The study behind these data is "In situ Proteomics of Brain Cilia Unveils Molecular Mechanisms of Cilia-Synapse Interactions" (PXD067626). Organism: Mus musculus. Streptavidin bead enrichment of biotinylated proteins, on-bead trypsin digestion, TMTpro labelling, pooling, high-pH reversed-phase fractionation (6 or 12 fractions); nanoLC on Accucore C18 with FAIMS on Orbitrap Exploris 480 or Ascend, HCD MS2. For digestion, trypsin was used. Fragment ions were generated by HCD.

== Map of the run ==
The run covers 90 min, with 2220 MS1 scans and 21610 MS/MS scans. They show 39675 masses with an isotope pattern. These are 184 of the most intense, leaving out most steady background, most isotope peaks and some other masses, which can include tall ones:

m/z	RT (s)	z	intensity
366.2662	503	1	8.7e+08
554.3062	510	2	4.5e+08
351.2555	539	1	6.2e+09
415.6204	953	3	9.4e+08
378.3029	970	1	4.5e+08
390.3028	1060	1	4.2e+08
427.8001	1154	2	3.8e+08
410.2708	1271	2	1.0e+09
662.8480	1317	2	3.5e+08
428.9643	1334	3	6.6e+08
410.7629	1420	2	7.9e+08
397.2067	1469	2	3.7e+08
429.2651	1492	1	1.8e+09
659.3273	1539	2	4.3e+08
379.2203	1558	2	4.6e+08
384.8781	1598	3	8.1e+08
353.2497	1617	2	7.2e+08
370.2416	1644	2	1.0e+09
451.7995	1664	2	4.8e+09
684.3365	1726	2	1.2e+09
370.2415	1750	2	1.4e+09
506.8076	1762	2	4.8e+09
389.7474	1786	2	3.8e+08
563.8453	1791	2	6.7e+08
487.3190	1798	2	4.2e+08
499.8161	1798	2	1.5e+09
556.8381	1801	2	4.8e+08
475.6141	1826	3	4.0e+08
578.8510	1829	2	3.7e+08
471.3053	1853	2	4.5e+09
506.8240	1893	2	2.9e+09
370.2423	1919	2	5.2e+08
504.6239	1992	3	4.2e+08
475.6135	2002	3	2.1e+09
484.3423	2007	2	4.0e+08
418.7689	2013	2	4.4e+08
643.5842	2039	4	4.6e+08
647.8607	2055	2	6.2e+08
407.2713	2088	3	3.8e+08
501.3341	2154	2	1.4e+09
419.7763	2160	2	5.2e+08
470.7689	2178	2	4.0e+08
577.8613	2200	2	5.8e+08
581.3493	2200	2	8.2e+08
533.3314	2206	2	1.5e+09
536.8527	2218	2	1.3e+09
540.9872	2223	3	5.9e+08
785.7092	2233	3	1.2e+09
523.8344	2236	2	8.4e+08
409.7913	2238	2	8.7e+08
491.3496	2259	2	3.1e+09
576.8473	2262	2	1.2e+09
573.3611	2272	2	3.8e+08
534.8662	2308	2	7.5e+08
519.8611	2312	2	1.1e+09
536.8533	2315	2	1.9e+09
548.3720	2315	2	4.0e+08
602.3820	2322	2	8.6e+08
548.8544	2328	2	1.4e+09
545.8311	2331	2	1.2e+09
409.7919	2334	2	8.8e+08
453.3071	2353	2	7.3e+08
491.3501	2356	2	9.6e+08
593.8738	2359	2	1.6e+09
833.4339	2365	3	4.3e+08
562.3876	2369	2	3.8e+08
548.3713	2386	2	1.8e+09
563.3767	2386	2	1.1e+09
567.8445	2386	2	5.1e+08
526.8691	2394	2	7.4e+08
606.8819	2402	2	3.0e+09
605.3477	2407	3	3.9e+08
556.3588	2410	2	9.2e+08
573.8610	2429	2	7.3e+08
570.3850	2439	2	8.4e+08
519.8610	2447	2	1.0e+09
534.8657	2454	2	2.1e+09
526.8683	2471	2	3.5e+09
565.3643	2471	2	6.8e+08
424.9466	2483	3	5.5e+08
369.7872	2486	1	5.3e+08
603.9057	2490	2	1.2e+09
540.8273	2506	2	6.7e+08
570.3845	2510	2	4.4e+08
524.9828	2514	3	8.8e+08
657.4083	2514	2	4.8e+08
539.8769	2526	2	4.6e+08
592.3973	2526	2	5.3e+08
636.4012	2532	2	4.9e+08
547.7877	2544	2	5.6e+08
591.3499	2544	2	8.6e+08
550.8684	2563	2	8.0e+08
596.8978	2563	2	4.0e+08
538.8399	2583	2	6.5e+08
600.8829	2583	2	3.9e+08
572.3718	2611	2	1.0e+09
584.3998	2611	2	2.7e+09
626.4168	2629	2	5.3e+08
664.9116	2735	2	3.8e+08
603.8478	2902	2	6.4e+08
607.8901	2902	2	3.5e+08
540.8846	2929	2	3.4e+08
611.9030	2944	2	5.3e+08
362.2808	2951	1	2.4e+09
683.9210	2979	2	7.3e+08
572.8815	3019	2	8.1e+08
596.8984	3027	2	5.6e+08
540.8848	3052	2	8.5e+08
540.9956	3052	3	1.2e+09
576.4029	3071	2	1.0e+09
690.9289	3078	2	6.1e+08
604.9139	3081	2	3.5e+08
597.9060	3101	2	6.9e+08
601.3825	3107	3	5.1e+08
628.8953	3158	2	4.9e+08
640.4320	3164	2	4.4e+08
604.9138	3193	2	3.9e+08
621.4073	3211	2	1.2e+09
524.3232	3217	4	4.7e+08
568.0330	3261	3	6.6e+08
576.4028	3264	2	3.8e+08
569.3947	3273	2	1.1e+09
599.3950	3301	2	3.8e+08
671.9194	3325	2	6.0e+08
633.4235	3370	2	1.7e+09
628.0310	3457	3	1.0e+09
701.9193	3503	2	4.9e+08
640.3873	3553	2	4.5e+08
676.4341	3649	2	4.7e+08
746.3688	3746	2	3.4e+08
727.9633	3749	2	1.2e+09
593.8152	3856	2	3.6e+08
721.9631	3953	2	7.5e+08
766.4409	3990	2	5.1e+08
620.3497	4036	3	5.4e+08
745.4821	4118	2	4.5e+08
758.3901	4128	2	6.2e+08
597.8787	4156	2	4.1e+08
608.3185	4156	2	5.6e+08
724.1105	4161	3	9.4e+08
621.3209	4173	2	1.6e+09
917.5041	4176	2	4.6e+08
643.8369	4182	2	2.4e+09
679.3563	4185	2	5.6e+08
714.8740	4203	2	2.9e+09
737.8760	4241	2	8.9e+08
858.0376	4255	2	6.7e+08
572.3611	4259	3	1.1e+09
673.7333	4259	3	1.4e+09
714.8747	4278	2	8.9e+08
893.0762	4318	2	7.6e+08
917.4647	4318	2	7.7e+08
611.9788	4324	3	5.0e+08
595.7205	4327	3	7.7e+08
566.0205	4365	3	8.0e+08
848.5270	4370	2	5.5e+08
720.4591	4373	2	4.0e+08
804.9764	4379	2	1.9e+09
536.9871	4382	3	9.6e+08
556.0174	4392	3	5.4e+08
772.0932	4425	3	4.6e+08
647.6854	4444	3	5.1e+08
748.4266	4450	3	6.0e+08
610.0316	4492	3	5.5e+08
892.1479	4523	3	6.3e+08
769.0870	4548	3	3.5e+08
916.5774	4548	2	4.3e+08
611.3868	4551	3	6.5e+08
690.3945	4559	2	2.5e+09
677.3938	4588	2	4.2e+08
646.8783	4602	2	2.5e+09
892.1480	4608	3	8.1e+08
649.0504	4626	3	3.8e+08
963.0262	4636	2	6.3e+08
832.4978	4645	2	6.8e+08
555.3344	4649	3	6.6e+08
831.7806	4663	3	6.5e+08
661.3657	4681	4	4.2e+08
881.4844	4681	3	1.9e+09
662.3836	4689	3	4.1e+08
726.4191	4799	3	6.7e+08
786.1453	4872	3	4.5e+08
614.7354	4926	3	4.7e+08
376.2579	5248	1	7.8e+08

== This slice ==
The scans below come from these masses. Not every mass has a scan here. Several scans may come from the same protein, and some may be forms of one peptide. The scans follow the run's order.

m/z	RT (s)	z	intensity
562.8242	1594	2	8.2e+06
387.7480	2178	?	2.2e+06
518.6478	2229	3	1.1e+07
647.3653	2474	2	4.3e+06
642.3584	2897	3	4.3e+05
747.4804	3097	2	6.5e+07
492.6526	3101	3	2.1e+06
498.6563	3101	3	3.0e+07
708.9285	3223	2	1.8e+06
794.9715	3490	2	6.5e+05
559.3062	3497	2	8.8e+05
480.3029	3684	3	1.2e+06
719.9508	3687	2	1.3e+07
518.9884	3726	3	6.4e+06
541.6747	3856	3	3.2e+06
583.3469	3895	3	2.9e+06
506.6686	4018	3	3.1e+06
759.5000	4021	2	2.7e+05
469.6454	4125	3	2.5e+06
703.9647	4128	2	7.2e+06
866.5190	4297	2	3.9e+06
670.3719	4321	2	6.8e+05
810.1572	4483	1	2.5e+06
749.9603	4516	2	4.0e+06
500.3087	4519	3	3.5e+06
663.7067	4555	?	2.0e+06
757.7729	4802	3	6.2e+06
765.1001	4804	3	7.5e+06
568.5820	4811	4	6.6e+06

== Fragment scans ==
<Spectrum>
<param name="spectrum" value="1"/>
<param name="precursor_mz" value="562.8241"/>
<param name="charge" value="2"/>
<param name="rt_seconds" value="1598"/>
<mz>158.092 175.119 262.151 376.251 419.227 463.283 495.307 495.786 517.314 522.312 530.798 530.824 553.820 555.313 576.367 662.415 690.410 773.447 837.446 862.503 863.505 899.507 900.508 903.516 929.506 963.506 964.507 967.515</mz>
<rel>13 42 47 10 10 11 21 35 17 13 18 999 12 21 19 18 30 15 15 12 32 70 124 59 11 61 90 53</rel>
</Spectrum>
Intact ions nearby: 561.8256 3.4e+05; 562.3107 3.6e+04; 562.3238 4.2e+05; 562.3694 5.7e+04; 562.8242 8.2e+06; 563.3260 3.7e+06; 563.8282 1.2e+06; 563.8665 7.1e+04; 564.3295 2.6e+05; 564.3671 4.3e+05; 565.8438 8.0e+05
Ion assignments: 175.119: y1 +R | 376.251: b1 +(+304.21)-A | 463.283: b2 +S | 576.367: b3 +I | 690.410: b4 +N | 837.446: b5 +M(+15.99) | 158.092: y1-NH3 | 773.447: b5-CH4SO | 662.415: a4 | 530.824: parent-CH4SO^2+ | 553.820: parent-H2O^2+
Assignment: (+304.21)-ASINM(+15.99)LR - very likely

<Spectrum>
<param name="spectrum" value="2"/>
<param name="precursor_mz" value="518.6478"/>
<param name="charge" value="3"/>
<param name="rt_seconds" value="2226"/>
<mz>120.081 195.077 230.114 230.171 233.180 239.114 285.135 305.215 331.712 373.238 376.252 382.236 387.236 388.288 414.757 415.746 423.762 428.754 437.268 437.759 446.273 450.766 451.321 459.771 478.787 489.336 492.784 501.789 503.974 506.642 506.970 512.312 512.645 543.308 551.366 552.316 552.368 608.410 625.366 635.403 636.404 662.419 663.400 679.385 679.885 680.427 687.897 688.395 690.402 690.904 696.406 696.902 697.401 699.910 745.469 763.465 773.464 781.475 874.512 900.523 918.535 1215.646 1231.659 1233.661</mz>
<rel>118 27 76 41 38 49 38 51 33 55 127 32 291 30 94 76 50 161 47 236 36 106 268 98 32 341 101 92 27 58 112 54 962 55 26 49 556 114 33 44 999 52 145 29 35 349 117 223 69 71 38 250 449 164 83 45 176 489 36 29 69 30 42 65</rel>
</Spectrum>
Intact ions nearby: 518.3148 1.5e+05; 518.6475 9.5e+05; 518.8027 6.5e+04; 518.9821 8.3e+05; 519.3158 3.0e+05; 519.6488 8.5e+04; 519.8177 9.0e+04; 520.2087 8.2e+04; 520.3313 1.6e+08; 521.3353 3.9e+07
Ion assignments: 451.321: y1 +K(+304.21) | 552.368: y2 +T | 680.427: y3 +Q | 781.475: y4 +T | 918.535: y5 +H | 459.771: y5^2+ | 376.252: b1 +(+304.21)-A | 489.336: b2 +L | 636.404: b3 +F | 773.464: b4 +H | 387.236: b4^2+ | 874.512: b5 +T | 437.759: b5^2+ | 501.789: b6^2+ +Q | 552.316: b7^2+ +T | 662.419: y3-H2O | 663.400: y3-NH3 | 331.712: y3-H2O^2+ | 763.465: y4-H2O | 382.236: y4-H2O^2+ | 900.523: y5-H2O | 450.766: y5-H2O^2+ | 428.754: b5-H2O^2+ | 492.784: b6-H2O^2+ | 543.308: b7-H2O^2+ | 608.410: a3 | 745.469: a4 | 512.645: parent-H2O^3+ | 230.114: int(TQ) | 239.114: int(HT) | 285.135: int(FH) | 120.081: imm. F | 305.215: whole tag
Assignment: (+304.21)-ALFHTQTK(+304.21) - near certain

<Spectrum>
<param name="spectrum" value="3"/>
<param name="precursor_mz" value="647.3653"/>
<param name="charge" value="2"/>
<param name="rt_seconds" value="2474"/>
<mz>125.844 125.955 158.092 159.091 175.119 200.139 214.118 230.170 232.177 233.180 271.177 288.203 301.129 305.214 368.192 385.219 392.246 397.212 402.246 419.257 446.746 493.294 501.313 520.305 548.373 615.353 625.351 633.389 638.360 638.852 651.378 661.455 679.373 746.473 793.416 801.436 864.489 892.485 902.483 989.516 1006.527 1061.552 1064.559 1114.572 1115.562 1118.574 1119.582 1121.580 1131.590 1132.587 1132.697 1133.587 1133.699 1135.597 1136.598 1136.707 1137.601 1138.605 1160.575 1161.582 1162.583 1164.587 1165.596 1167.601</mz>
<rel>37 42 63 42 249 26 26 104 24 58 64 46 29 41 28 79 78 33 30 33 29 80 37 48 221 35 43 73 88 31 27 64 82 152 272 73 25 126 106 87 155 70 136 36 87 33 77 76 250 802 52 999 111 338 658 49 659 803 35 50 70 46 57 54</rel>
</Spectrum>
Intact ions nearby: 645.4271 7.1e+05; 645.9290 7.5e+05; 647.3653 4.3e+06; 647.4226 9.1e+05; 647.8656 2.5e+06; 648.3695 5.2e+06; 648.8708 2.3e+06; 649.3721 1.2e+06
Ion assignments: 175.119: y1 +R | 288.203: y2 +L | 402.246: y3 +N | 501.313: y4 +V | 615.353: y5 +N | 801.436: y6 +W | 902.483: y7 +T | 392.246: b1 +(+304.21)-S | 493.294: b2 +T | 679.373: b3 +W | 793.416: b4 +N | 892.485: b5 +V | 1006.527: b6 +N | 158.092: y1-NH3 | 271.177: y2-NH3 | 385.219: y3-NH3 | 651.378: a3 | 864.489: a5 | 638.360: parent-H2O^2+ | 638.852: parent-NH3^2+ | 159.091: imm. W | 305.214: whole tag
Assignment: (+304.21)-STWNVNLR - near certain

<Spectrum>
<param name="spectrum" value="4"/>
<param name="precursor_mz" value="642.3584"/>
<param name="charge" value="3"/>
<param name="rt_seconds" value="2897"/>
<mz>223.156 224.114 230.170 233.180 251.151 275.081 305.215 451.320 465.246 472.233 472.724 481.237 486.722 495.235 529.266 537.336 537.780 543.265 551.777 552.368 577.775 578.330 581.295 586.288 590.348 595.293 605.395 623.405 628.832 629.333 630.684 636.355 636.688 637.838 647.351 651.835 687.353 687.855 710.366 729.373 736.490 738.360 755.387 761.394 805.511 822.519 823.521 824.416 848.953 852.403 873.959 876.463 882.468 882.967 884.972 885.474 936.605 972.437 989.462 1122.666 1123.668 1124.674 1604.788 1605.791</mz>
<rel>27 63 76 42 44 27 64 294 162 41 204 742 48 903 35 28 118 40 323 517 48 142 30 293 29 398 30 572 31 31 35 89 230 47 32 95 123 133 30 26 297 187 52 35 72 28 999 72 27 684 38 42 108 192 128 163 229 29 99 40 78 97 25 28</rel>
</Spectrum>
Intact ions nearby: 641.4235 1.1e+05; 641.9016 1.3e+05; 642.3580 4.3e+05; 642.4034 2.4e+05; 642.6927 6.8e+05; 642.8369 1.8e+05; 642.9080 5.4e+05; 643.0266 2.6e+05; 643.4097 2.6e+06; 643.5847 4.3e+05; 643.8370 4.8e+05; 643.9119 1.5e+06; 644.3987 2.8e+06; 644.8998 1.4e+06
Ion assignments: 451.320: y1 +K(+304.21) | 552.368: y2 +T | 623.405: y3 +A | 736.490: y4 +L | 823.521: y5 +S | 936.605: y6 +L | 537.336: y7^2+ +H | 465.246: b1 +(+304.21)-C(+57.02) | 578.330: b2 +I | 738.360: b3 +C(+57.02) | 852.403: b4 +N | 989.462: b5 +H | 495.235: b5^2+ | 551.777: b6^2+ +L | 595.293: b7^2+ +S | 651.835: b8^2+ +L | 687.353: b9^2+ +A | 605.395: y3-H2O | 805.511: y5-H2O | 972.437: b5-NH3 | 486.722: b5-NH3^2+ | 543.265: b6-NH3^2+ | 586.288: b7-H2O^2+ | 710.366: a3 | 636.355: parent-H2O^3+ | 636.688: parent-NH3^3+ | 223.156: int(HL-CO) | 251.151: int(HL) | 275.081: int(C(+57.02)N) | 305.215: whole tag | 687.855: b9^2+ M+1
Assignment: (+304.21)-C(+57.02)IC(+57.02)NHLSLATK(+304.21) - near certain

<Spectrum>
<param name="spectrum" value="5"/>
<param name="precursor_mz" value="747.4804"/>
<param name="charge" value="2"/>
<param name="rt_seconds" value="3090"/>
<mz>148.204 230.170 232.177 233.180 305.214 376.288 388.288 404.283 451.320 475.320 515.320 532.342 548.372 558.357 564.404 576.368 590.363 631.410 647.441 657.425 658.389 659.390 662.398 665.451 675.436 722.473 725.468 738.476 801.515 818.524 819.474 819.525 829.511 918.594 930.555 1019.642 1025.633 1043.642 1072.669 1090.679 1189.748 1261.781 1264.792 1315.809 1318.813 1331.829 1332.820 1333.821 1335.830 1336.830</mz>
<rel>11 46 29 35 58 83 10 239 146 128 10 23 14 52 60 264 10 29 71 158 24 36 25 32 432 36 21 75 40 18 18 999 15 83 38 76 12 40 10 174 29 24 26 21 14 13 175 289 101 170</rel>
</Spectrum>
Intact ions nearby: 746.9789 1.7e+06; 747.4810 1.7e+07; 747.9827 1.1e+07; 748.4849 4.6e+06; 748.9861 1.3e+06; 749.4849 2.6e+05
Ion assignments: 451.320: y1 +K(+304.21) | 564.404: y2 +L | 665.451: y3 +T | 722.473: y4 +G | 819.525: y5 +P | 918.594: y6 +V | 1019.642: y7 +T | 1090.679: y8 +A | 404.283: b1 +(+304.21)-V | 475.320: b2 +A | 576.368: b3 +T | 675.436: b4 +V | 829.511: b6 +PG | 930.555: b7 +T | 1043.642: b8 +L | 647.441: y3-H2O | 801.515: y5-H2O | 1072.669: y8-H2O | 558.357: b3-H2O | 657.425: b4-H2O | 1025.633: b8-H2O | 376.288: a1 | 548.372: a3 | 738.476: parent-H2O^2+ | 305.214: whole tag
Assignment: (+304.21)-VATVPGTLK(+304.21) - near certain

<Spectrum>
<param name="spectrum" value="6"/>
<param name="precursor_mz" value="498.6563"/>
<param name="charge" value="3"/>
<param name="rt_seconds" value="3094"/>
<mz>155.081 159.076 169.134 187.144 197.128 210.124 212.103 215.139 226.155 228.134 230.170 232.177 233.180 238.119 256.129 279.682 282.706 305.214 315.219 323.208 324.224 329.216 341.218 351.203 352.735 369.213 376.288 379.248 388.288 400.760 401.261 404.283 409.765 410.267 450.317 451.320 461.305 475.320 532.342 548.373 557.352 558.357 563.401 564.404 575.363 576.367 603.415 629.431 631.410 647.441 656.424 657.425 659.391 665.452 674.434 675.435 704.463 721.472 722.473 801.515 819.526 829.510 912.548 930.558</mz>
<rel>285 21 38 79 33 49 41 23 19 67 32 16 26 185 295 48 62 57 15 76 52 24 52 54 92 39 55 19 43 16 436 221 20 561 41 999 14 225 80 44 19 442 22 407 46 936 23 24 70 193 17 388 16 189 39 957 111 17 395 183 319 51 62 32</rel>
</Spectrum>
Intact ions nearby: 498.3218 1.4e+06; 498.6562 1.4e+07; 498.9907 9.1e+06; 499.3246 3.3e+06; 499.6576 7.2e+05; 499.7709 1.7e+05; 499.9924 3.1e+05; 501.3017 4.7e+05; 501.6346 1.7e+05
The same neutral mass as scan 5, in a different charge state and at about the same time. Recurring here: scan 5's b4, b6, b7, y1, y2, y3, y4 and y5.
Ion assignments: 451.320: y1 +K(+304.21) | 564.404: y2 +L | 282.706: y2^2+ | 665.452: y3 +T | 722.473: y4 +G | 819.526: y5 +P | 410.267: y5^2+ | 404.283: b1 +(+304.21)-V | 475.320: b2 +A | 576.367: b3 +T | 675.435: b4 +V | 829.510: b6 +PG | 930.558: b7 +T | 647.441: y3-H2O | 324.224: y3-H2O^2+ | 704.463: y4-H2O | 352.735: y4-H2O^2+ | 801.515: y5-H2O | 401.261: y5-H2O^2+ | 558.357: b3-H2O | 657.425: b4-H2O | 912.548: b7-H2O | 376.288: a1 | 548.373: a3 | 155.081: int(PG) | 159.076: int(GT) | 169.134: int(VP-CO) | 187.144: int(TL-CO) | 197.128: int(VP) | 215.139: int(TL) | 238.119: int(PGT-H2O) | 256.129: int(PGT) | 369.213: int(ATVP) | 305.214: whole tag
Assignment: (+304.21)-VATVPGTLK(+304.21) - near certain

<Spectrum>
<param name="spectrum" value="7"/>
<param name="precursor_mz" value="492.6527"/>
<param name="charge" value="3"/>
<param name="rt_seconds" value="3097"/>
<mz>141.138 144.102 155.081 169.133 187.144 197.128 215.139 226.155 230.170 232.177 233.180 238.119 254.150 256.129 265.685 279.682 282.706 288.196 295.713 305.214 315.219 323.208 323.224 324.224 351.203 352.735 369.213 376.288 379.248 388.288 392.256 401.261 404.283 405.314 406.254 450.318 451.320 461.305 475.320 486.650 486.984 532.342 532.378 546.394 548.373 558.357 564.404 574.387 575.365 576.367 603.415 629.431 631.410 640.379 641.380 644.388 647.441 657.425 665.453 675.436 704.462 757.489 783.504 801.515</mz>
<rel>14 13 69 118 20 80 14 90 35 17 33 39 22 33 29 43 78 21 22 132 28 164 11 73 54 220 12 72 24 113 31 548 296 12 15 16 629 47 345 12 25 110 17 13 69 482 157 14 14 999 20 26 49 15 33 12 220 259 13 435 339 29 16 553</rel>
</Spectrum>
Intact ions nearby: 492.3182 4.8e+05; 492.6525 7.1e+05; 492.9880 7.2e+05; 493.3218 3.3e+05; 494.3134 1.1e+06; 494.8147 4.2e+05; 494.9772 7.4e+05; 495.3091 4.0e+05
Compared with scan 5, this peptide measures about 18.01 Da lighter. Recurring here: that scan's b1, b2, b3, b4, y1 and y2. Moved by the same mass: scan 5's y3 to 647.441, y4 to 704.462, y5 to 801.515.
Ion assignments: 451.320: y1 +K(+304.21) | 564.404: y2 +L | 282.706: y2^2+ | 647.441: y3 +T(-18.01) | 324.224: y3^2+ | 704.462: y4 +G | 352.735: y4^2+ | 801.515: y5 +P | 401.261: y5^2+ | 404.283: b1 +(+304.21)-V | 475.320: b2 +A | 576.367: b3 +T | 675.436: b4 +V | 546.394: y2-H2O | 629.431: y3-H2O | 315.219: y3-H2O^2+ | 783.504: y5-H2O | 392.256: y5-H2O^2+ | 558.357: b3-H2O | 657.425: b4-H2O | 376.288: a1 | 548.373: a3 | 486.650: parent-H2O^3+ | 155.081: int(PG) | 169.133: int(VP-CO) | 197.128: int(VP) | 238.119: int(PGT(-18.01)) | 254.150: int(VPG) | 351.203: int(PGT(-18.01)L) | 369.213: int(ATVP) | 305.214: whole tag
Assignment: (+304.21)-VATVPGT(-18.01)LK(+304.21) - very likely

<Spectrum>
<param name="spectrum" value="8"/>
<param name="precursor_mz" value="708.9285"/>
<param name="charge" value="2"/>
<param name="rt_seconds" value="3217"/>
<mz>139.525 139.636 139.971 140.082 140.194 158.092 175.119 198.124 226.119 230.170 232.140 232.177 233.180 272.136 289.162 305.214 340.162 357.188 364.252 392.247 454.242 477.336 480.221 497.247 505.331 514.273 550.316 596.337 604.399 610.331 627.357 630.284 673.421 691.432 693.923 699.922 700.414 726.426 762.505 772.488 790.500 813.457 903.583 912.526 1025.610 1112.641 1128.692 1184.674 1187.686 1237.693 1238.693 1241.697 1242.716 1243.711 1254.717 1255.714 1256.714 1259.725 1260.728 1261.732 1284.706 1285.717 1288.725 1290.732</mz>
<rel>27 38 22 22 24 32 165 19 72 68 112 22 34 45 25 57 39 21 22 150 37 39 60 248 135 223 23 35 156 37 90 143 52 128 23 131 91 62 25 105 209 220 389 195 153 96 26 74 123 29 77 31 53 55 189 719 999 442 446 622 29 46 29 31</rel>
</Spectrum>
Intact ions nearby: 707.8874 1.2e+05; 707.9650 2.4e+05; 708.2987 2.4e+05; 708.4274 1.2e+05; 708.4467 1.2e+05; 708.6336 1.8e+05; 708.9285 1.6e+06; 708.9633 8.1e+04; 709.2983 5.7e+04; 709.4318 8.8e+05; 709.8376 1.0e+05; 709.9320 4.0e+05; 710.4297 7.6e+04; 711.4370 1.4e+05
Ion assignments: 175.119: y1 +R | 289.162: y2 +N | 514.273: y4 +PQ | 627.357: y5 +L | 726.426: y6 +V | 813.457: y7 +S | 912.526: y8 +V | 1025.610: y9 +I | 392.247: b1 +(+304.21)-S | 505.331: b2 +I | 604.399: b3 +V | 691.432: b4 +S | 790.500: b5 +V | 903.583: b6 +L | 1128.692: b8 +PQ | 158.092: y1-NH3 | 272.136: y2-NH3 | 497.247: y4-NH3 | 610.331: y5-NH3 | 673.421: b4-H2O | 772.488: b5-H2O | 364.252: a1 | 477.336: a2 | 762.505: a5 | 699.922: parent-H2O^2+ | 700.414: parent-NH3^2+ | 340.162: int(PQN) | 305.214: whole tag
Assignment: (+304.21)-SIVSVLPQNR - near certain

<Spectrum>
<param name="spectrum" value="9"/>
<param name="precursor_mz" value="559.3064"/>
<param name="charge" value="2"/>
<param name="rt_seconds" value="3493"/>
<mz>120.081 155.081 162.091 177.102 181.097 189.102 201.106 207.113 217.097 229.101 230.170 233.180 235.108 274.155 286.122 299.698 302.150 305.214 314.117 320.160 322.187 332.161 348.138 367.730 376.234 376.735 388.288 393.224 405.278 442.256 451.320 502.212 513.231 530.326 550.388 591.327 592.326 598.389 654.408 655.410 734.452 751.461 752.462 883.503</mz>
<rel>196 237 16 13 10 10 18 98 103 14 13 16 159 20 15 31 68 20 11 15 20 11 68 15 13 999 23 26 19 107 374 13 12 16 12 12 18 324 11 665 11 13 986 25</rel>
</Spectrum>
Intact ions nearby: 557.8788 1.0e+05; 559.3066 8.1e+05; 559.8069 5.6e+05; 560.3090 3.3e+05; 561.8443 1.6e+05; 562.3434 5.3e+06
Ion assignments: 451.320: y1 +K(+304.21) | 598.389: y2 +F | 655.410: y3 +G | 752.462: y4 +P | 376.735: y4^2+ | 883.503: y5 +M | 442.256: y5^2+ | 235.108: b2 +FS | 734.452: y4-H2O | 217.097: b2-H2O | 348.138: b3-H2O | 502.212: b5-H2O | 207.113: a2 | 155.081: int(PG) | 201.106: int(MP-CO) | 229.101: int(MP) | 286.122: int(MPG) | 302.150: int(PGF) | 120.081: imm. F | 305.214: whole tag
Assignment: FSMPGFK(+304.21) - near certain

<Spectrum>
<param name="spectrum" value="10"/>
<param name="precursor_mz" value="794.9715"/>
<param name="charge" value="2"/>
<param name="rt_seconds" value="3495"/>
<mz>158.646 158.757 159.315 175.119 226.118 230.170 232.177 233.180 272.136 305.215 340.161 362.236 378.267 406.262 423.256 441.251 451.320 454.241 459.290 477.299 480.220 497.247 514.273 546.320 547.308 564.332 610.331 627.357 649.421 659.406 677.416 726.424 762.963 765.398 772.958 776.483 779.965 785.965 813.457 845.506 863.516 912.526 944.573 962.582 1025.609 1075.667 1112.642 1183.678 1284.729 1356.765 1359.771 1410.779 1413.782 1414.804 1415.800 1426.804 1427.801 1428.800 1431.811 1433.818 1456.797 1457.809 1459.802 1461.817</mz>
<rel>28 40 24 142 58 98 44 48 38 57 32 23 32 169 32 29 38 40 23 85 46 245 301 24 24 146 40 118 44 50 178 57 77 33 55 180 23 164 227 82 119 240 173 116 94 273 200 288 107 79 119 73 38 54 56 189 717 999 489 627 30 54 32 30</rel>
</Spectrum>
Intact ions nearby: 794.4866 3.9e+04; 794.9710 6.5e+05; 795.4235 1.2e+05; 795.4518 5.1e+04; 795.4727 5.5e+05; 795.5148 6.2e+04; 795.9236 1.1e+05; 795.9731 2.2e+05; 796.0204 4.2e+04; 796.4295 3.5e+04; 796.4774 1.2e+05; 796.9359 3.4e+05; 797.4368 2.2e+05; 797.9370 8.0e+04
Against scan 8, this peptide measures about 172.09 Da heavier. The peaks in common include scan 8's y1, y4, y5, y6, y7, y8 and y9. Shifted by that mass: that scan's b1 to 564.332 (b3 here), b2 to 677.416 (b4 here), b3 to 776.483 (b5 here), b4 to 863.516 (b6 here), b5 to 962.582 (b7 here).
Ion assignments: 175.119: y1 +R | 514.273: y4 +PQN | 627.357: y5 +L | 726.424: y6 +V | 813.457: y7 +S | 912.526: y8 +V | 1025.609: y9 +I | 1112.642: y10 +S | 1183.678: y11 +A | 406.262: b1 +(+304.21)-T | 477.299: b2 +A | 564.332: b3 +S | 677.416: b4 +I | 776.483: b5 +V | 863.516: b6 +S | 962.582: b7 +V | 1075.667: b8 +L | 272.136: y2-NH3 | 497.247: y4-NH3 | 610.331: y5-NH3 | 459.290: b2-H2O | 546.320: b3-H2O | 659.406: b4-H2O | 845.506: b6-H2O | 944.573: b7-H2O | 378.267: a1 | 649.421: a4 | 785.965: parent-H2O^2+ | 226.118: int(PQ) | 340.161: int(PQN) | 305.215: whole tag
Assignment: (+304.21)-TASIVSVLPQNR - near certain

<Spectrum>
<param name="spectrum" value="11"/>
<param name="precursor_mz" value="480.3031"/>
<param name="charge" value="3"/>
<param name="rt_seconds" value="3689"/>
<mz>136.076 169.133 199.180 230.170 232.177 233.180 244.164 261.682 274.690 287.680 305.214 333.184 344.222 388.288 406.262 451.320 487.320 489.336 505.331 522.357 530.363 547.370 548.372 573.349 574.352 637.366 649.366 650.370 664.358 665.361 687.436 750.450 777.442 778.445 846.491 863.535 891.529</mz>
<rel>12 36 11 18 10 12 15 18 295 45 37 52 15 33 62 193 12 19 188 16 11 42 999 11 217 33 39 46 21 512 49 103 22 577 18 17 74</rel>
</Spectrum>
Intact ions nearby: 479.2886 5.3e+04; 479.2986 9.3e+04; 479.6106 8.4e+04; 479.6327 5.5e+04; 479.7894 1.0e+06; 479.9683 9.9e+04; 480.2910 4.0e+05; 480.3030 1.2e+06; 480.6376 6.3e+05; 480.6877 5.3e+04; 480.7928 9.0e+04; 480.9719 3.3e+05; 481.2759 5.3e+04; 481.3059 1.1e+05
Ion assignments: 451.320: y1 +K(+304.21) | 548.372: y2 +P | 274.690: y2^2+ | 406.262: b1 +(+304.21)-T | 505.331: b2 +V | 665.361: b3 +C(+57.02) | 778.445: b4 +L | 891.529: b5 +I | 530.363: y2-H2O | 487.320: b2-H2O | 637.366: a3 | 750.450: a4 | 863.535: a5 | 305.214: whole tag
Assignment: (+304.21)-TVC(+57.02)LIPK(+304.21) - near certain

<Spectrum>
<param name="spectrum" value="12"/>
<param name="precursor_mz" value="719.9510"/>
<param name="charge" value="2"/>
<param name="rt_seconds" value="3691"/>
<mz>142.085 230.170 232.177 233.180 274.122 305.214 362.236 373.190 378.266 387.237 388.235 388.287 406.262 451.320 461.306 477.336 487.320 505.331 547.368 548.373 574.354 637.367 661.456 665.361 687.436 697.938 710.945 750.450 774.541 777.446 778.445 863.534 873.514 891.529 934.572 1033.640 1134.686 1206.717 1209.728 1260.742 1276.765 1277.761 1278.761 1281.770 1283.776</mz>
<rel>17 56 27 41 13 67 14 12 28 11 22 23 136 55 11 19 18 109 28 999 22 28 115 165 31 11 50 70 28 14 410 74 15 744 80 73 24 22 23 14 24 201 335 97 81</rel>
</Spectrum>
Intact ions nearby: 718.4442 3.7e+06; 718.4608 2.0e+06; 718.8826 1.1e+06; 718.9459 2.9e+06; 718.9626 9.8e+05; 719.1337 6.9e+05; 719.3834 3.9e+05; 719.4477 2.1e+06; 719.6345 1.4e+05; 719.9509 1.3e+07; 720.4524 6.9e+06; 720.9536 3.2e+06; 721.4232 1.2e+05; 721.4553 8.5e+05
Same neutral mass as scan 11, in a different charge state and at about the same time. Shared peaks include that scan's b1, b2, b3, b4, b5, y1 and y2.
Ion assignments: 451.320: y1 +K(+304.21) | 548.373: y2 +P | 661.456: y3 +I | 774.541: y4 +L | 934.572: y5 +C(+57.02) | 1033.640: y6 +V | 406.262: b1 +(+304.21)-T | 505.331: b2 +V | 665.361: b3 +C(+57.02) | 778.445: b4 +L | 891.529: b5 +I | 487.320: b2-H2O | 873.514: b5-H2O | 378.266: a1 | 477.336: a2 | 637.367: a3 | 750.450: a4 | 863.534: a5 | 710.945: parent-H2O^2+ | 274.122: int(C(+57.02)L) | 373.190: int(VC(+57.02)L) | 305.214: whole tag
Assignment: (+304.21)-TVC(+57.02)LIPK(+304.21) - near certain

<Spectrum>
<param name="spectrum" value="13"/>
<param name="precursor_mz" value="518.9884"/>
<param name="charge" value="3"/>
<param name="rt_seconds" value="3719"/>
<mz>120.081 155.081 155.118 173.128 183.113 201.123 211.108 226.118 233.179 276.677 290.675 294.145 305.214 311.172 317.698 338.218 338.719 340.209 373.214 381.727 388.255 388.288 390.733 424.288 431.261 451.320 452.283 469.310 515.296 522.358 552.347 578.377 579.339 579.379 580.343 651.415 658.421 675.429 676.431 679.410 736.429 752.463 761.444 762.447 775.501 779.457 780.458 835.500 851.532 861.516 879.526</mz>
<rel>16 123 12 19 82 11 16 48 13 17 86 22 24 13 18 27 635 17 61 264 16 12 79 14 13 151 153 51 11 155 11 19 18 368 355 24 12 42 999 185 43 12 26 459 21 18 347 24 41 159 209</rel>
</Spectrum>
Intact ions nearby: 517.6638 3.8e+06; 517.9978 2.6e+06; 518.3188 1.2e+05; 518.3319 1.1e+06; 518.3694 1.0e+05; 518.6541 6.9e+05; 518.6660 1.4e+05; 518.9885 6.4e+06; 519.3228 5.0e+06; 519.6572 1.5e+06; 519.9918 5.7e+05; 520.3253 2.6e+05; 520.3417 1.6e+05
Ion assignments: 451.320: y1 +K(+304.21) | 522.358: y2 +A | 579.379: y3 +G | 676.431: y4 +P | 338.719: y4^2+ | 775.501: y5 +V | 388.255: y5^2+ | 552.347: y8^2+ +QVT | 452.283: b1 +(+304.21)-F | 580.343: b2 +Q | 679.410: b3 +V | 780.458: b4 +T | 879.526: b5 +V | 658.421: y4-H2O | 762.447: b4-H2O | 861.516: b5-H2O | 424.288: a1 | 651.415: a3 | 752.463: a4 | 851.532: a5 | 155.081: int(PG) | 173.128: int(VT-CO) | 183.113: int(VT-H2O) | 201.123: int(VT) | 226.118: int(PGA) | 120.081: imm. F | 305.214: whole tag
Assignment: (+304.21)-FQVTVPGAK(+304.21) - near certain

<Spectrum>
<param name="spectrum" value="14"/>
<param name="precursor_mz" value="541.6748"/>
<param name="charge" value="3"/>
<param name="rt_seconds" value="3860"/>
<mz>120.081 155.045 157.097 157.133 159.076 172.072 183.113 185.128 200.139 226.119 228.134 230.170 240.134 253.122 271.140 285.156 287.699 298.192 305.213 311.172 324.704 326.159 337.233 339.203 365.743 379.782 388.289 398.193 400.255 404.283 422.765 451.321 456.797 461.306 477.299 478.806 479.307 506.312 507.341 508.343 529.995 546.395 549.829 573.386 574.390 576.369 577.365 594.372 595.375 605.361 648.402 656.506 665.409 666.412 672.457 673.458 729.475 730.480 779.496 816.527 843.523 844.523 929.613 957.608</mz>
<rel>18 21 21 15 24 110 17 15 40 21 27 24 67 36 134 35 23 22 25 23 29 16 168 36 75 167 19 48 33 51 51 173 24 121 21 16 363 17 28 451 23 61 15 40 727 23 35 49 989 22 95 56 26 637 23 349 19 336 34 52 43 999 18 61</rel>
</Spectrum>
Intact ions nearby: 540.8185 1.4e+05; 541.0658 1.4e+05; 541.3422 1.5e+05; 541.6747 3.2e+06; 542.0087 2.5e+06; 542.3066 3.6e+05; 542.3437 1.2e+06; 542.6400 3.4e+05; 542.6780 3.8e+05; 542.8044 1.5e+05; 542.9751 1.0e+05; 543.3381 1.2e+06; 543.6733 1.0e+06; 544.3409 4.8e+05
Ion assignments: 451.321: y1 +K(+304.21) | 508.343: y2 +G | 595.375: y3 +S | 298.192: y3^2+ | 666.412: y4 +A | 779.496: y5 +L | 404.283: b1 +(+304.21)-V | 461.306: b2 +G | 574.390: b3 +I | 673.458: b4 +V | 730.480: b5 +G | 844.523: b6 +N | 957.608: b7 +L | 577.365: y3-H2O | 648.402: y4-H2O | 324.704: y4-H2O^2+ | 546.395: a3 | 816.527: a6 | 929.613: a7 | 157.097: int(VG) | 157.133: int(LA-CO) | 159.076: int(AS) | 172.072: int(GN) | 185.128: int(LA) | 200.139: int(NL-CO) | 228.134: int(NL) | 271.140: int(VGN) | 285.156: int(GNL) | 305.213: whole tag
Assignment: (+304.21)-VGIVGNLASGK(+304.21) - near certain

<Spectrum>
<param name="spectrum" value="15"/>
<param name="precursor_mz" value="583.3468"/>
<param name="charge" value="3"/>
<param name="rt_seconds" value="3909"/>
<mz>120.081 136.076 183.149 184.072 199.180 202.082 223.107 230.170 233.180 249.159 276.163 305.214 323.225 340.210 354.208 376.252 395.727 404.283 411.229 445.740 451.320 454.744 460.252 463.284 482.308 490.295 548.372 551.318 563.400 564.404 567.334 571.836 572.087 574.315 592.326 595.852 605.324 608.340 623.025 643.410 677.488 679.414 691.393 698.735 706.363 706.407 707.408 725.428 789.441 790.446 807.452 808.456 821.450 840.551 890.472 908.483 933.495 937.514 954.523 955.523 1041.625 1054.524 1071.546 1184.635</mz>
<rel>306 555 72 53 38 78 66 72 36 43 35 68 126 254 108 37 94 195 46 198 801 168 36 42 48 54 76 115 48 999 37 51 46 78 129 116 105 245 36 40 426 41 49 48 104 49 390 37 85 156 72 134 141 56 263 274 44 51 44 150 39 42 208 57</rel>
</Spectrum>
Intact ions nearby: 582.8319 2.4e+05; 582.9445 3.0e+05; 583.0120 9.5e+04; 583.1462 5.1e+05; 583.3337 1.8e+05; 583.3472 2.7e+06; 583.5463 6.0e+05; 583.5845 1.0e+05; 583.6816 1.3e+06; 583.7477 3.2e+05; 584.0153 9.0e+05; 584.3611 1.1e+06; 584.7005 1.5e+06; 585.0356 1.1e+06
Ion assignments: 451.320: y1 +K(+304.21) | 564.404: y2 +L | 677.488: y3 +I | 840.551: y4 +Y | 1041.625: y6 +NS | 404.283: b1 +(+304.21)-V | 551.318: b2 +M(+15.99) | 608.340: b3 +G | 707.408: b4 +V | 821.450: b5 +N | 908.483: b6 +S | 1071.546: b7 +Y | 1184.635: b8 +I | 643.410: b4-CH4SO | 890.472: b6-H2O | 1054.524: b7-NH3 | 679.414: a4 | 184.072: int(NS-H2O) | 202.082: int(NS) | 136.076: imm. Y | 305.214: whole tag
Assignment: (+304.21)-VM(+15.99)GVNSYILK(+304.21) - near certain

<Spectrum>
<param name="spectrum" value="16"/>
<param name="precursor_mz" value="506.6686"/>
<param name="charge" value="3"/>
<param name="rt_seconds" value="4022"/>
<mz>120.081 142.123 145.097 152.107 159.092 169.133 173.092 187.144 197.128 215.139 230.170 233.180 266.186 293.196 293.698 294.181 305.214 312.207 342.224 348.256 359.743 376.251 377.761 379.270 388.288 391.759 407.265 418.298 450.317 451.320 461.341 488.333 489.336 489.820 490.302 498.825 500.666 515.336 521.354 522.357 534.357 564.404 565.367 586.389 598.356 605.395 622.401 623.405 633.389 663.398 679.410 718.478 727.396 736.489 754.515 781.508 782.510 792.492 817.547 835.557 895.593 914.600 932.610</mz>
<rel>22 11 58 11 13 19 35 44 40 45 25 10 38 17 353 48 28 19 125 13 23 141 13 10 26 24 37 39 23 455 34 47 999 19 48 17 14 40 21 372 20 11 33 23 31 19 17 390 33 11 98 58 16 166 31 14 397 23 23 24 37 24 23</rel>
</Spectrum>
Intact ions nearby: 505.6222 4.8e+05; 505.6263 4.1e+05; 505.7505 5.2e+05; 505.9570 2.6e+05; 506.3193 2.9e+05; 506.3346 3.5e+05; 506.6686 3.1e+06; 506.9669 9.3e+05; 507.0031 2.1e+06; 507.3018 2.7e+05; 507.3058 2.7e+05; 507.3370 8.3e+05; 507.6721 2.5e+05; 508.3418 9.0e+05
Ion assignments: 451.320: y1 +K(+304.21) | 522.357: y2 +A | 623.405: y3 +T | 312.207: y3^2+ | 736.489: y4 +L | 835.557: y5 +V | 932.610: y6 +P | 515.336: y7^2+ +P | 376.251: b1 +(+304.21)-A | 489.336: b2 +I | 586.389: b3 +P | 782.510: b5 +PV | 895.593: b6 +L | 605.395: y3-H2O | 718.478: y4-H2O | 359.743: y4-H2O^2+ | 817.547: y5-H2O | 914.600: y6-H2O | 348.256: a1 | 461.341: a2 | 754.515: a5 | 500.666: parent-H2O^3+ | 145.097: int(TA-CO) | 169.133: int(PV-CO) | 173.092: int(TA) | 187.144: int(LT-CO) | 197.128: int(PV) | 215.139: int(LT) | 294.181: int(PPV) | 407.265: int(IPPV) | 305.214: whole tag
Assignment: (+304.21)-AIPPVLTAK(+304.21) - near certain

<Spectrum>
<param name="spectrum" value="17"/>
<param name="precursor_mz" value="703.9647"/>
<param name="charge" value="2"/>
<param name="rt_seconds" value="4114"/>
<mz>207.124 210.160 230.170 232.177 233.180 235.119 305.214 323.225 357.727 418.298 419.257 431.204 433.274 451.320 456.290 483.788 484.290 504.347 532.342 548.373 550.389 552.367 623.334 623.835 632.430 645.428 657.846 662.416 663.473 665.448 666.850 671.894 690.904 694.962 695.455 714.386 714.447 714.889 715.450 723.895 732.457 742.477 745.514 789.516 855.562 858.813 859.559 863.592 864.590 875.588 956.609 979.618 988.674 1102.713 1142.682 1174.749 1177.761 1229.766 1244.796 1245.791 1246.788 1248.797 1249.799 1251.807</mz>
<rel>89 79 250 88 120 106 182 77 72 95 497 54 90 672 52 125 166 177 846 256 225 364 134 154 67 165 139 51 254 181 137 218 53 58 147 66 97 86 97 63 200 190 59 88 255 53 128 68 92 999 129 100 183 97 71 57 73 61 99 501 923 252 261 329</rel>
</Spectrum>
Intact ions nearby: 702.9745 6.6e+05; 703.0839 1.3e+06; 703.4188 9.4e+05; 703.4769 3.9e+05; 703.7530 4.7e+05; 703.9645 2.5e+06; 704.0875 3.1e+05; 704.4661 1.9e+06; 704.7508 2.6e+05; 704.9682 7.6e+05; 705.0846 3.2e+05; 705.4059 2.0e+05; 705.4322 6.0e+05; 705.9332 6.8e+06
Ion assignments: 451.320: y1 +K(+304.21) | 552.367: y2 +T | 665.448: y3 +L | 875.588: y5 +PL | 988.674: y6 +L | 419.257: b1 +(+304.21)-N | 532.342: b2 +L | 742.477: b4 +PL | 855.562: b5 +L | 956.609: b6 +T | 504.347: a2 | 694.962: parent-H2O^2+ | 695.455: parent-NH3^2+ | 305.214: whole tag
Assignment: (+304.21)-NLPLLTK(+304.21) - very likely

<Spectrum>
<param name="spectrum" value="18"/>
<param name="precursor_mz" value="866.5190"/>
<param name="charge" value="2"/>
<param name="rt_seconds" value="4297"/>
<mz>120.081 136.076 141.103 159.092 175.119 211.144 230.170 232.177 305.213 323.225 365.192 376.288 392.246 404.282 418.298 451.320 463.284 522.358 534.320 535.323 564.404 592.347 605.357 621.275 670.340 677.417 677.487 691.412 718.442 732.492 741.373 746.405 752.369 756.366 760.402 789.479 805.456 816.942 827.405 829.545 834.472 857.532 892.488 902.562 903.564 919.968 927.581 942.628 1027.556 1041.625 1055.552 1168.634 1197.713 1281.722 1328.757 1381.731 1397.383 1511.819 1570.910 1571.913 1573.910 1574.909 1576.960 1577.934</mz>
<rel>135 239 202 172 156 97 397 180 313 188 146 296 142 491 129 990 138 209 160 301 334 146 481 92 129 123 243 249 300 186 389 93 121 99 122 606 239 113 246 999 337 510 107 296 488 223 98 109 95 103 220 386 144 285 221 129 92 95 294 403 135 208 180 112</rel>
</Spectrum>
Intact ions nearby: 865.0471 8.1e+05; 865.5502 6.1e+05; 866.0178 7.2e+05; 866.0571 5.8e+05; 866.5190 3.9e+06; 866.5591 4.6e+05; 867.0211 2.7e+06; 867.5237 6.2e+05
Relative to scan 15, the neutral mass is about 16.00 Da lighter. Recurring here: that scan's b1, y1, y2, y3 and y6. Shifted by that mass: that scan's b2 to 535.323, b3 to 592.347, b4 to 691.412, b5 to 805.456, b6 to 892.488.
Ion assignments: 451.320: y1 +K(+304.21) | 564.404: y2 +L | 677.487: y3 +I | 927.581: y5 +SY | 1041.625: y6 +N | 1197.713: y8 +GV | 1328.757: y9 +M | 404.282: b1 +(+304.21)-V | 535.323: b2 +M | 592.347: b3 +G | 691.412: b4 +V | 805.456: b5 +N | 892.488: b6 +S | 1055.552: b7 +Y | 1168.634: b8 +I | 1281.722: b9 +L | 376.288: a1 | 1027.556: a7 | 136.076: imm. Y | 305.213: whole tag
Assignment: (+304.21)-VMGVNSYILK(+304.21) - near certain

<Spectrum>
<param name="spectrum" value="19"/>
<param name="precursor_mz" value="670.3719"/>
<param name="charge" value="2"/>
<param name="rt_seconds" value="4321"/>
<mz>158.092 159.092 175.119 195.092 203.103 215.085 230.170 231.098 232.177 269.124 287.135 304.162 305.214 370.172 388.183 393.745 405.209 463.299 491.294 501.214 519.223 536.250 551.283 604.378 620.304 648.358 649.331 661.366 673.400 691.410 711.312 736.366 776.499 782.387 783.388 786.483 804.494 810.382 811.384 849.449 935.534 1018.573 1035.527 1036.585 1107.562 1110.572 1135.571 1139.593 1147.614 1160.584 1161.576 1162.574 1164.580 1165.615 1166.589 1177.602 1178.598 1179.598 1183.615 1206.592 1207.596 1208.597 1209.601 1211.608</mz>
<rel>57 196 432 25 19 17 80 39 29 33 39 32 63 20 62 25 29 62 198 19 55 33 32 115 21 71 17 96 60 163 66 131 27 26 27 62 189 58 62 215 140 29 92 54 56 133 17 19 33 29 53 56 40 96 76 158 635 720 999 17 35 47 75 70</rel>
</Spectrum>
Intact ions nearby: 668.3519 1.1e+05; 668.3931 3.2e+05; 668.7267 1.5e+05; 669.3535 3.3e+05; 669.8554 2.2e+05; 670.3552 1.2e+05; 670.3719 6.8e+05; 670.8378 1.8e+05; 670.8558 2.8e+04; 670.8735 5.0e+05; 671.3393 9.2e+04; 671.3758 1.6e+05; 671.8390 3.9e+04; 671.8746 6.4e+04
Ion assignments: 175.119: y1 +R | 304.162: y2 +E | 405.209: y3 +T | 536.250: y4 +M | 649.331: y5 +I | 736.366: y6 +S | 849.449: y7 +I | 491.294: b1 +(+304.21)-W | 604.378: b2 +I | 691.410: b3 +S | 804.494: b4 +I | 935.534: b5 +M | 1036.585: b6 +T | 1165.615: b7 +E | 158.092: y1-NH3 | 287.135: y2-NH3 | 388.183: y3-NH3 | 519.223: y4-NH3 | 673.400: b3-H2O | 786.483: b4-H2O | 1018.573: b6-H2O | 1147.614: b7-H2O | 463.299: a1 | 776.499: a4 | 661.366: parent-H2O^2+ | 159.092: imm. W | 305.214: whole tag
Assignment: (+304.21)-WISIMTER - near certain

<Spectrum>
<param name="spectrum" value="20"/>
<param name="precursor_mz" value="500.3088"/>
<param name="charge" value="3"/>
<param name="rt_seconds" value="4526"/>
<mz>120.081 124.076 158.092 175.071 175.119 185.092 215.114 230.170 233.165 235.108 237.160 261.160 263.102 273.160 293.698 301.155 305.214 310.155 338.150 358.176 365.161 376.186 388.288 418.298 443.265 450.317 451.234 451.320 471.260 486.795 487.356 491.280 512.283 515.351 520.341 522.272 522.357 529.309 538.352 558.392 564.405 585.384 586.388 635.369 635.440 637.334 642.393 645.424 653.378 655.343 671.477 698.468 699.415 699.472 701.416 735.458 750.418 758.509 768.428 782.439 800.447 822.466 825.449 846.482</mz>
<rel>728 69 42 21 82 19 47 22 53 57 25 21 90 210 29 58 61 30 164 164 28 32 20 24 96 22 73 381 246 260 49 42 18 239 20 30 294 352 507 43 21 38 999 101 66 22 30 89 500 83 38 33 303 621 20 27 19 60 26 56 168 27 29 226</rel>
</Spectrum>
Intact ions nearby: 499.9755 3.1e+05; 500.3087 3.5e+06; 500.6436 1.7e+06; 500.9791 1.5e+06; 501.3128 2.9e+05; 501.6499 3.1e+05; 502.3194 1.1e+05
Ion assignments: 451.320: y1 +K(+304.21) | 538.352: y2 +S | 653.378: y3 +D | 800.447: y4 +F | 515.351: b2 +(+304.21)-PL | 586.388: b3 +A | 699.472: b4 +L | 520.341: y2-H2O | 635.369: y3-H2O | 782.439: y4-H2O | 487.356: a2 | 558.392: a3 | 671.477: a4 | 233.165: int(LF-CO) | 235.108: int(FD-CO) | 261.160: int(LF) | 263.102: int(FD) | 376.186: int(LFD) | 120.081: imm. F | 305.214: whole tag
Assignment: (+304.21)-PLALFDSK(+304.21) - near certain

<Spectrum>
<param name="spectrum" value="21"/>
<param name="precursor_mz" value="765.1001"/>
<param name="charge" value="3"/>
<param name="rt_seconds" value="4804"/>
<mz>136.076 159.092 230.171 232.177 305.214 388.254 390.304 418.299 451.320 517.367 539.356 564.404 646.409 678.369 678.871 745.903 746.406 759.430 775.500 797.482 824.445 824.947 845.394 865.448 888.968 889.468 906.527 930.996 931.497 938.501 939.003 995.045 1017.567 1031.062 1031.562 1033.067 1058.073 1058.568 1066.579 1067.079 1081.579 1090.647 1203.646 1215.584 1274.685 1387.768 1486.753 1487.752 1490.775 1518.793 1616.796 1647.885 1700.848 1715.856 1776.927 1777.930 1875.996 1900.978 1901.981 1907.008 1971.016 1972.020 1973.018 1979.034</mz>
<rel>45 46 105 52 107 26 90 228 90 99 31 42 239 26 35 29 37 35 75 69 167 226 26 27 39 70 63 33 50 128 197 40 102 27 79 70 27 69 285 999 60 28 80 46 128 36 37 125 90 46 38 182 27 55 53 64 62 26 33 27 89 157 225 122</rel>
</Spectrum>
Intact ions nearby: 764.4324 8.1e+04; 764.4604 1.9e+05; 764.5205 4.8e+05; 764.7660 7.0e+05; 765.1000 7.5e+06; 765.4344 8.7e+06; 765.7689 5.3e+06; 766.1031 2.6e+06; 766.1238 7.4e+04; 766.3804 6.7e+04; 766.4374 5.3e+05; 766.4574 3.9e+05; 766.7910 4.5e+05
Ion assignments: none made
Assignment: unidentified

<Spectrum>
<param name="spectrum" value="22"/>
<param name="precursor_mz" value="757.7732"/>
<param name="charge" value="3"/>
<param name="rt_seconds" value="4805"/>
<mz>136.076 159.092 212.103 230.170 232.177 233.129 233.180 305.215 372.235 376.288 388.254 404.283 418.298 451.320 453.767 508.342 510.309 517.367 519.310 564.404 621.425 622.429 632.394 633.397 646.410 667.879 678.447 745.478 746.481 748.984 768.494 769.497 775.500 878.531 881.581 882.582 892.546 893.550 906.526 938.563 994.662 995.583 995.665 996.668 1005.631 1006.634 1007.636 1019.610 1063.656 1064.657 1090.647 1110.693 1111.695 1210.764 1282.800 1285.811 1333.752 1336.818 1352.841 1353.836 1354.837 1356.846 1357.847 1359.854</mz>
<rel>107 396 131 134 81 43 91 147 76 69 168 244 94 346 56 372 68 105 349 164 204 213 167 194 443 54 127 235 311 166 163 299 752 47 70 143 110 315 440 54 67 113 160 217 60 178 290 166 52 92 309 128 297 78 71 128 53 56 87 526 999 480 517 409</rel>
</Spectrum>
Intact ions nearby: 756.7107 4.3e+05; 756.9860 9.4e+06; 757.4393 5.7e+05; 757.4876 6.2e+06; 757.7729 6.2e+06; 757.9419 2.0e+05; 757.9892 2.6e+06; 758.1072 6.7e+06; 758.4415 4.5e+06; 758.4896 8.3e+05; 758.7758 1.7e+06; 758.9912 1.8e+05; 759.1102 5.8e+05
Ion assignments: 451.320: y1 +K(+304.21) | 564.404: y2 +L | 678.447: y3 +N | 775.500: y4 +P | 388.254: y4^2+ | 938.563: y5 +Y | 995.583: y6 +G | 418.298: b1 +(+304.21)-I | 517.367: b2 +V | 646.410: b3 +E | 906.526: b5 +PY | 1019.610: b6 +I | 1090.647: b7 +A | 1333.752: b9 +WG | 878.531: a5 | 136.076: imm. Y | 159.092: imm. W | 305.215: whole tag
Assignment: (+304.21)-IVEPYIAWGYPNLK(+304.21) - near certain
Likely co-fragmented peptide: (+304.21)-VDLLFLGK(+304.21)/2 at m/z 756.99, with 508.342: y2 | 519.310: b2 | 621.425: y3 | 632.394: b3 | 745.478: b4 | 768.494: y4 | 881.581: y5 | 892.546: b5 | 994.662: y6 | 1005.631: b6

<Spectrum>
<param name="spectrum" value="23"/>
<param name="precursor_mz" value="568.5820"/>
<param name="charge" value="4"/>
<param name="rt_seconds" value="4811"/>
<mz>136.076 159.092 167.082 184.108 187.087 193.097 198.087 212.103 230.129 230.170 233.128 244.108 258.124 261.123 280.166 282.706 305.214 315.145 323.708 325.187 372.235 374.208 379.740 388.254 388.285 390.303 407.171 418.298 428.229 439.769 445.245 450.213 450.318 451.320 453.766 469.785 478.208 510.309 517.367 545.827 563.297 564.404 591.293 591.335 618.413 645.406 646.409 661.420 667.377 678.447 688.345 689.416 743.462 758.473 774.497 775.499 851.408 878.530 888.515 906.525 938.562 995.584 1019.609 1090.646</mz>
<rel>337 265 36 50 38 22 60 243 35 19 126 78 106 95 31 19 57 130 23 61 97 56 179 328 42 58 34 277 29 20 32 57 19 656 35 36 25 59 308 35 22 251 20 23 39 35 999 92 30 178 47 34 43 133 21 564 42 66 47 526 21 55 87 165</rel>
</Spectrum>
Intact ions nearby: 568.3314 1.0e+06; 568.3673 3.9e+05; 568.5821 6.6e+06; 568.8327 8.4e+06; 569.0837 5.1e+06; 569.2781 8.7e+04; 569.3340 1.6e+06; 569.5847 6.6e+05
The same neutral mass as scan 22, at another charge and at about the same time. Shared peaks include that scan's b7, y1, y2, y3, y4, y4^2+, y5 and y6.
Ion assignments: 451.320: y1 +K(+304.21) | 564.404: y2 +L | 282.706: y2^2+ | 678.447: y3 +N | 775.499: y4 +P | 388.254: y4^2+ | 938.562: y5 +Y | 469.785: y5^2+ | 995.584: y6 +G | 591.335: y7^2+ +W | 418.298: b1 +(+304.21)-I | 517.367: b2 +V | 646.409: b3 +E | 743.462: b4 +P | 906.525: b5 +Y | 1019.609: b6 +I | 1090.646: b7 +A | 661.420: y3-NH3 | 758.473: y4-NH3 | 379.740: y4-NH3^2+ | 888.515: b5-H2O | 390.303: a1 | 618.413: a3 | 878.530: a5 | 184.108: int(PN-CO) | 212.103: int(PN) | 230.129: int(AW-CO) | 233.128: int(PY-CO) | 244.108: int(WG) | 258.124: int(AW) | 261.123: int(PY) | 315.145: int(AWG) | 325.187: int(PNL) | 374.208: int(PYI) | 407.171: int(WGY) | 428.229: int(IAWG) | 445.245: int(PYIA) | 478.208: int(AWGY) | 688.345: int(PYIAWG) | 136.076: imm. Y | 159.092: imm. W | 305.214: whole tag
Assignment: (+304.21)-IVEPYIAWGYPNLK(+304.21) - near certain

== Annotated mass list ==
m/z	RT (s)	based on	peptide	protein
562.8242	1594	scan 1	(+304.21)-ASINM(+15.99)LR	Rpl7
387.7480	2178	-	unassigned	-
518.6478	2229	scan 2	(+304.21)-ALFHTQTK(+304.21)	Rab3gap2
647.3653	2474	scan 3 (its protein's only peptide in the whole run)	(+304.21)-STWNVNLR	Dzank1 (rests on one peptide)
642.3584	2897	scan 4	(+304.21)-C(+57.02)IC(+57.02)NHLSLATK(+304.21)	Scrn1
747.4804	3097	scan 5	(+304.21)-VATVPGTLK(+304.21)	Rpl7
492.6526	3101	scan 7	(+304.21)-VATVPGT(-18.01)LK(+304.21)	Rpl7
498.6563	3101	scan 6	(+304.21)-VATVPGTLK(+304.21)	Rpl7
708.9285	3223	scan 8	(+304.21)-SIVSVLPQNR	Scrn1
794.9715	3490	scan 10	(+304.21)-TASIVSVLPQNR	Scrn1
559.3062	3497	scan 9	FSMPGFK(+304.21)	Ahnak
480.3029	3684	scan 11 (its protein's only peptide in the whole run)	(+304.21)-TVC(+57.02)LIPK(+304.21)	Gldc (rests on one peptide)
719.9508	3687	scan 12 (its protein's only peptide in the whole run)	(+304.21)-TVC(+57.02)LIPK(+304.21)	Gldc (rests on one peptide)
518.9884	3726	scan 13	(+304.21)-FQVTVPGAK(+304.21)	Ahnak
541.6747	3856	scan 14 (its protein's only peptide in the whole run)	(+304.21)-VGIVGNLASGK(+304.21)	Agap1 (rests on one peptide)
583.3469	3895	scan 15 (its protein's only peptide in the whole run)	(+304.21)-VM(+15.99)GVNSYILK(+304.21)	Uqcc1 (rests on one peptide)
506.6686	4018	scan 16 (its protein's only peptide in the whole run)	(+304.21)-AIPPVLTAK(+304.21)	Maoa (rests on one peptide)
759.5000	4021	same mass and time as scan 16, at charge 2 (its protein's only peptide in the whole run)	(+304.21)-AIPPVLTAK(+304.21)	Maoa (rests on one peptide)
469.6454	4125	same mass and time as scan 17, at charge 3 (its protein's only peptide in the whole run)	(+304.21)-NLPLLTK(+304.21)	Tph2 (rests on one peptide)
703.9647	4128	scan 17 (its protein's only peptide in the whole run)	(+304.21)-NLPLLTK(+304.21)	Tph2 (rests on one peptide)
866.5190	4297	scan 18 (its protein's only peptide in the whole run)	(+304.21)-VMGVNSYILK(+304.21)	Uqcc1 (rests on one peptide)
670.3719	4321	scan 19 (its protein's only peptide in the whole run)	(+304.21)-WISIMTER	Anxa2 (rests on one peptide)
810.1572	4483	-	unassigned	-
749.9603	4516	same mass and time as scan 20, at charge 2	(+304.21)-PLALFDSK(+304.21)	Rab3gap2
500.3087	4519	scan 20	(+304.21)-PLALFDSK(+304.21)	Rab3gap2
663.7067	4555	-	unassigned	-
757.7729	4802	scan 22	(+304.21)-IVEPYIAWGYPNLK(+304.21)	Rpl7
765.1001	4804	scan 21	unassigned	-
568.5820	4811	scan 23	(+304.21)-IVEPYIAWGYPNLK(+304.21)	Rpl7

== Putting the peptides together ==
- Scans 1, 5, 6, 7, 22 and 23: 3 peptides of Large ribosomal subunit protein uL30 (Rpl7, P14148). These scans cover residues 11-19 and 150-170 of its 270 residues.
- Scans 2 and 20: 2 peptides of Rab3 GTPase-activating protein non-catalytic subunit (Rab3gap2, Q8BMG7). These scans cover residues 1156-1163 and 1290-1297 of its 1366 residues.
- Scans 4, 8 and 10: 3 peptides of Secernin-1 (Scrn1, Q9CZC8). These scans cover residues 186-196 and 275-286 of its 414 residues.
- Scans 9 and 13: 2 peptides of AHNAK nucleoprotein (Ahnak, E9Q616). These scans cover residues 246-254 and 1261-1267 of its 5656 residues.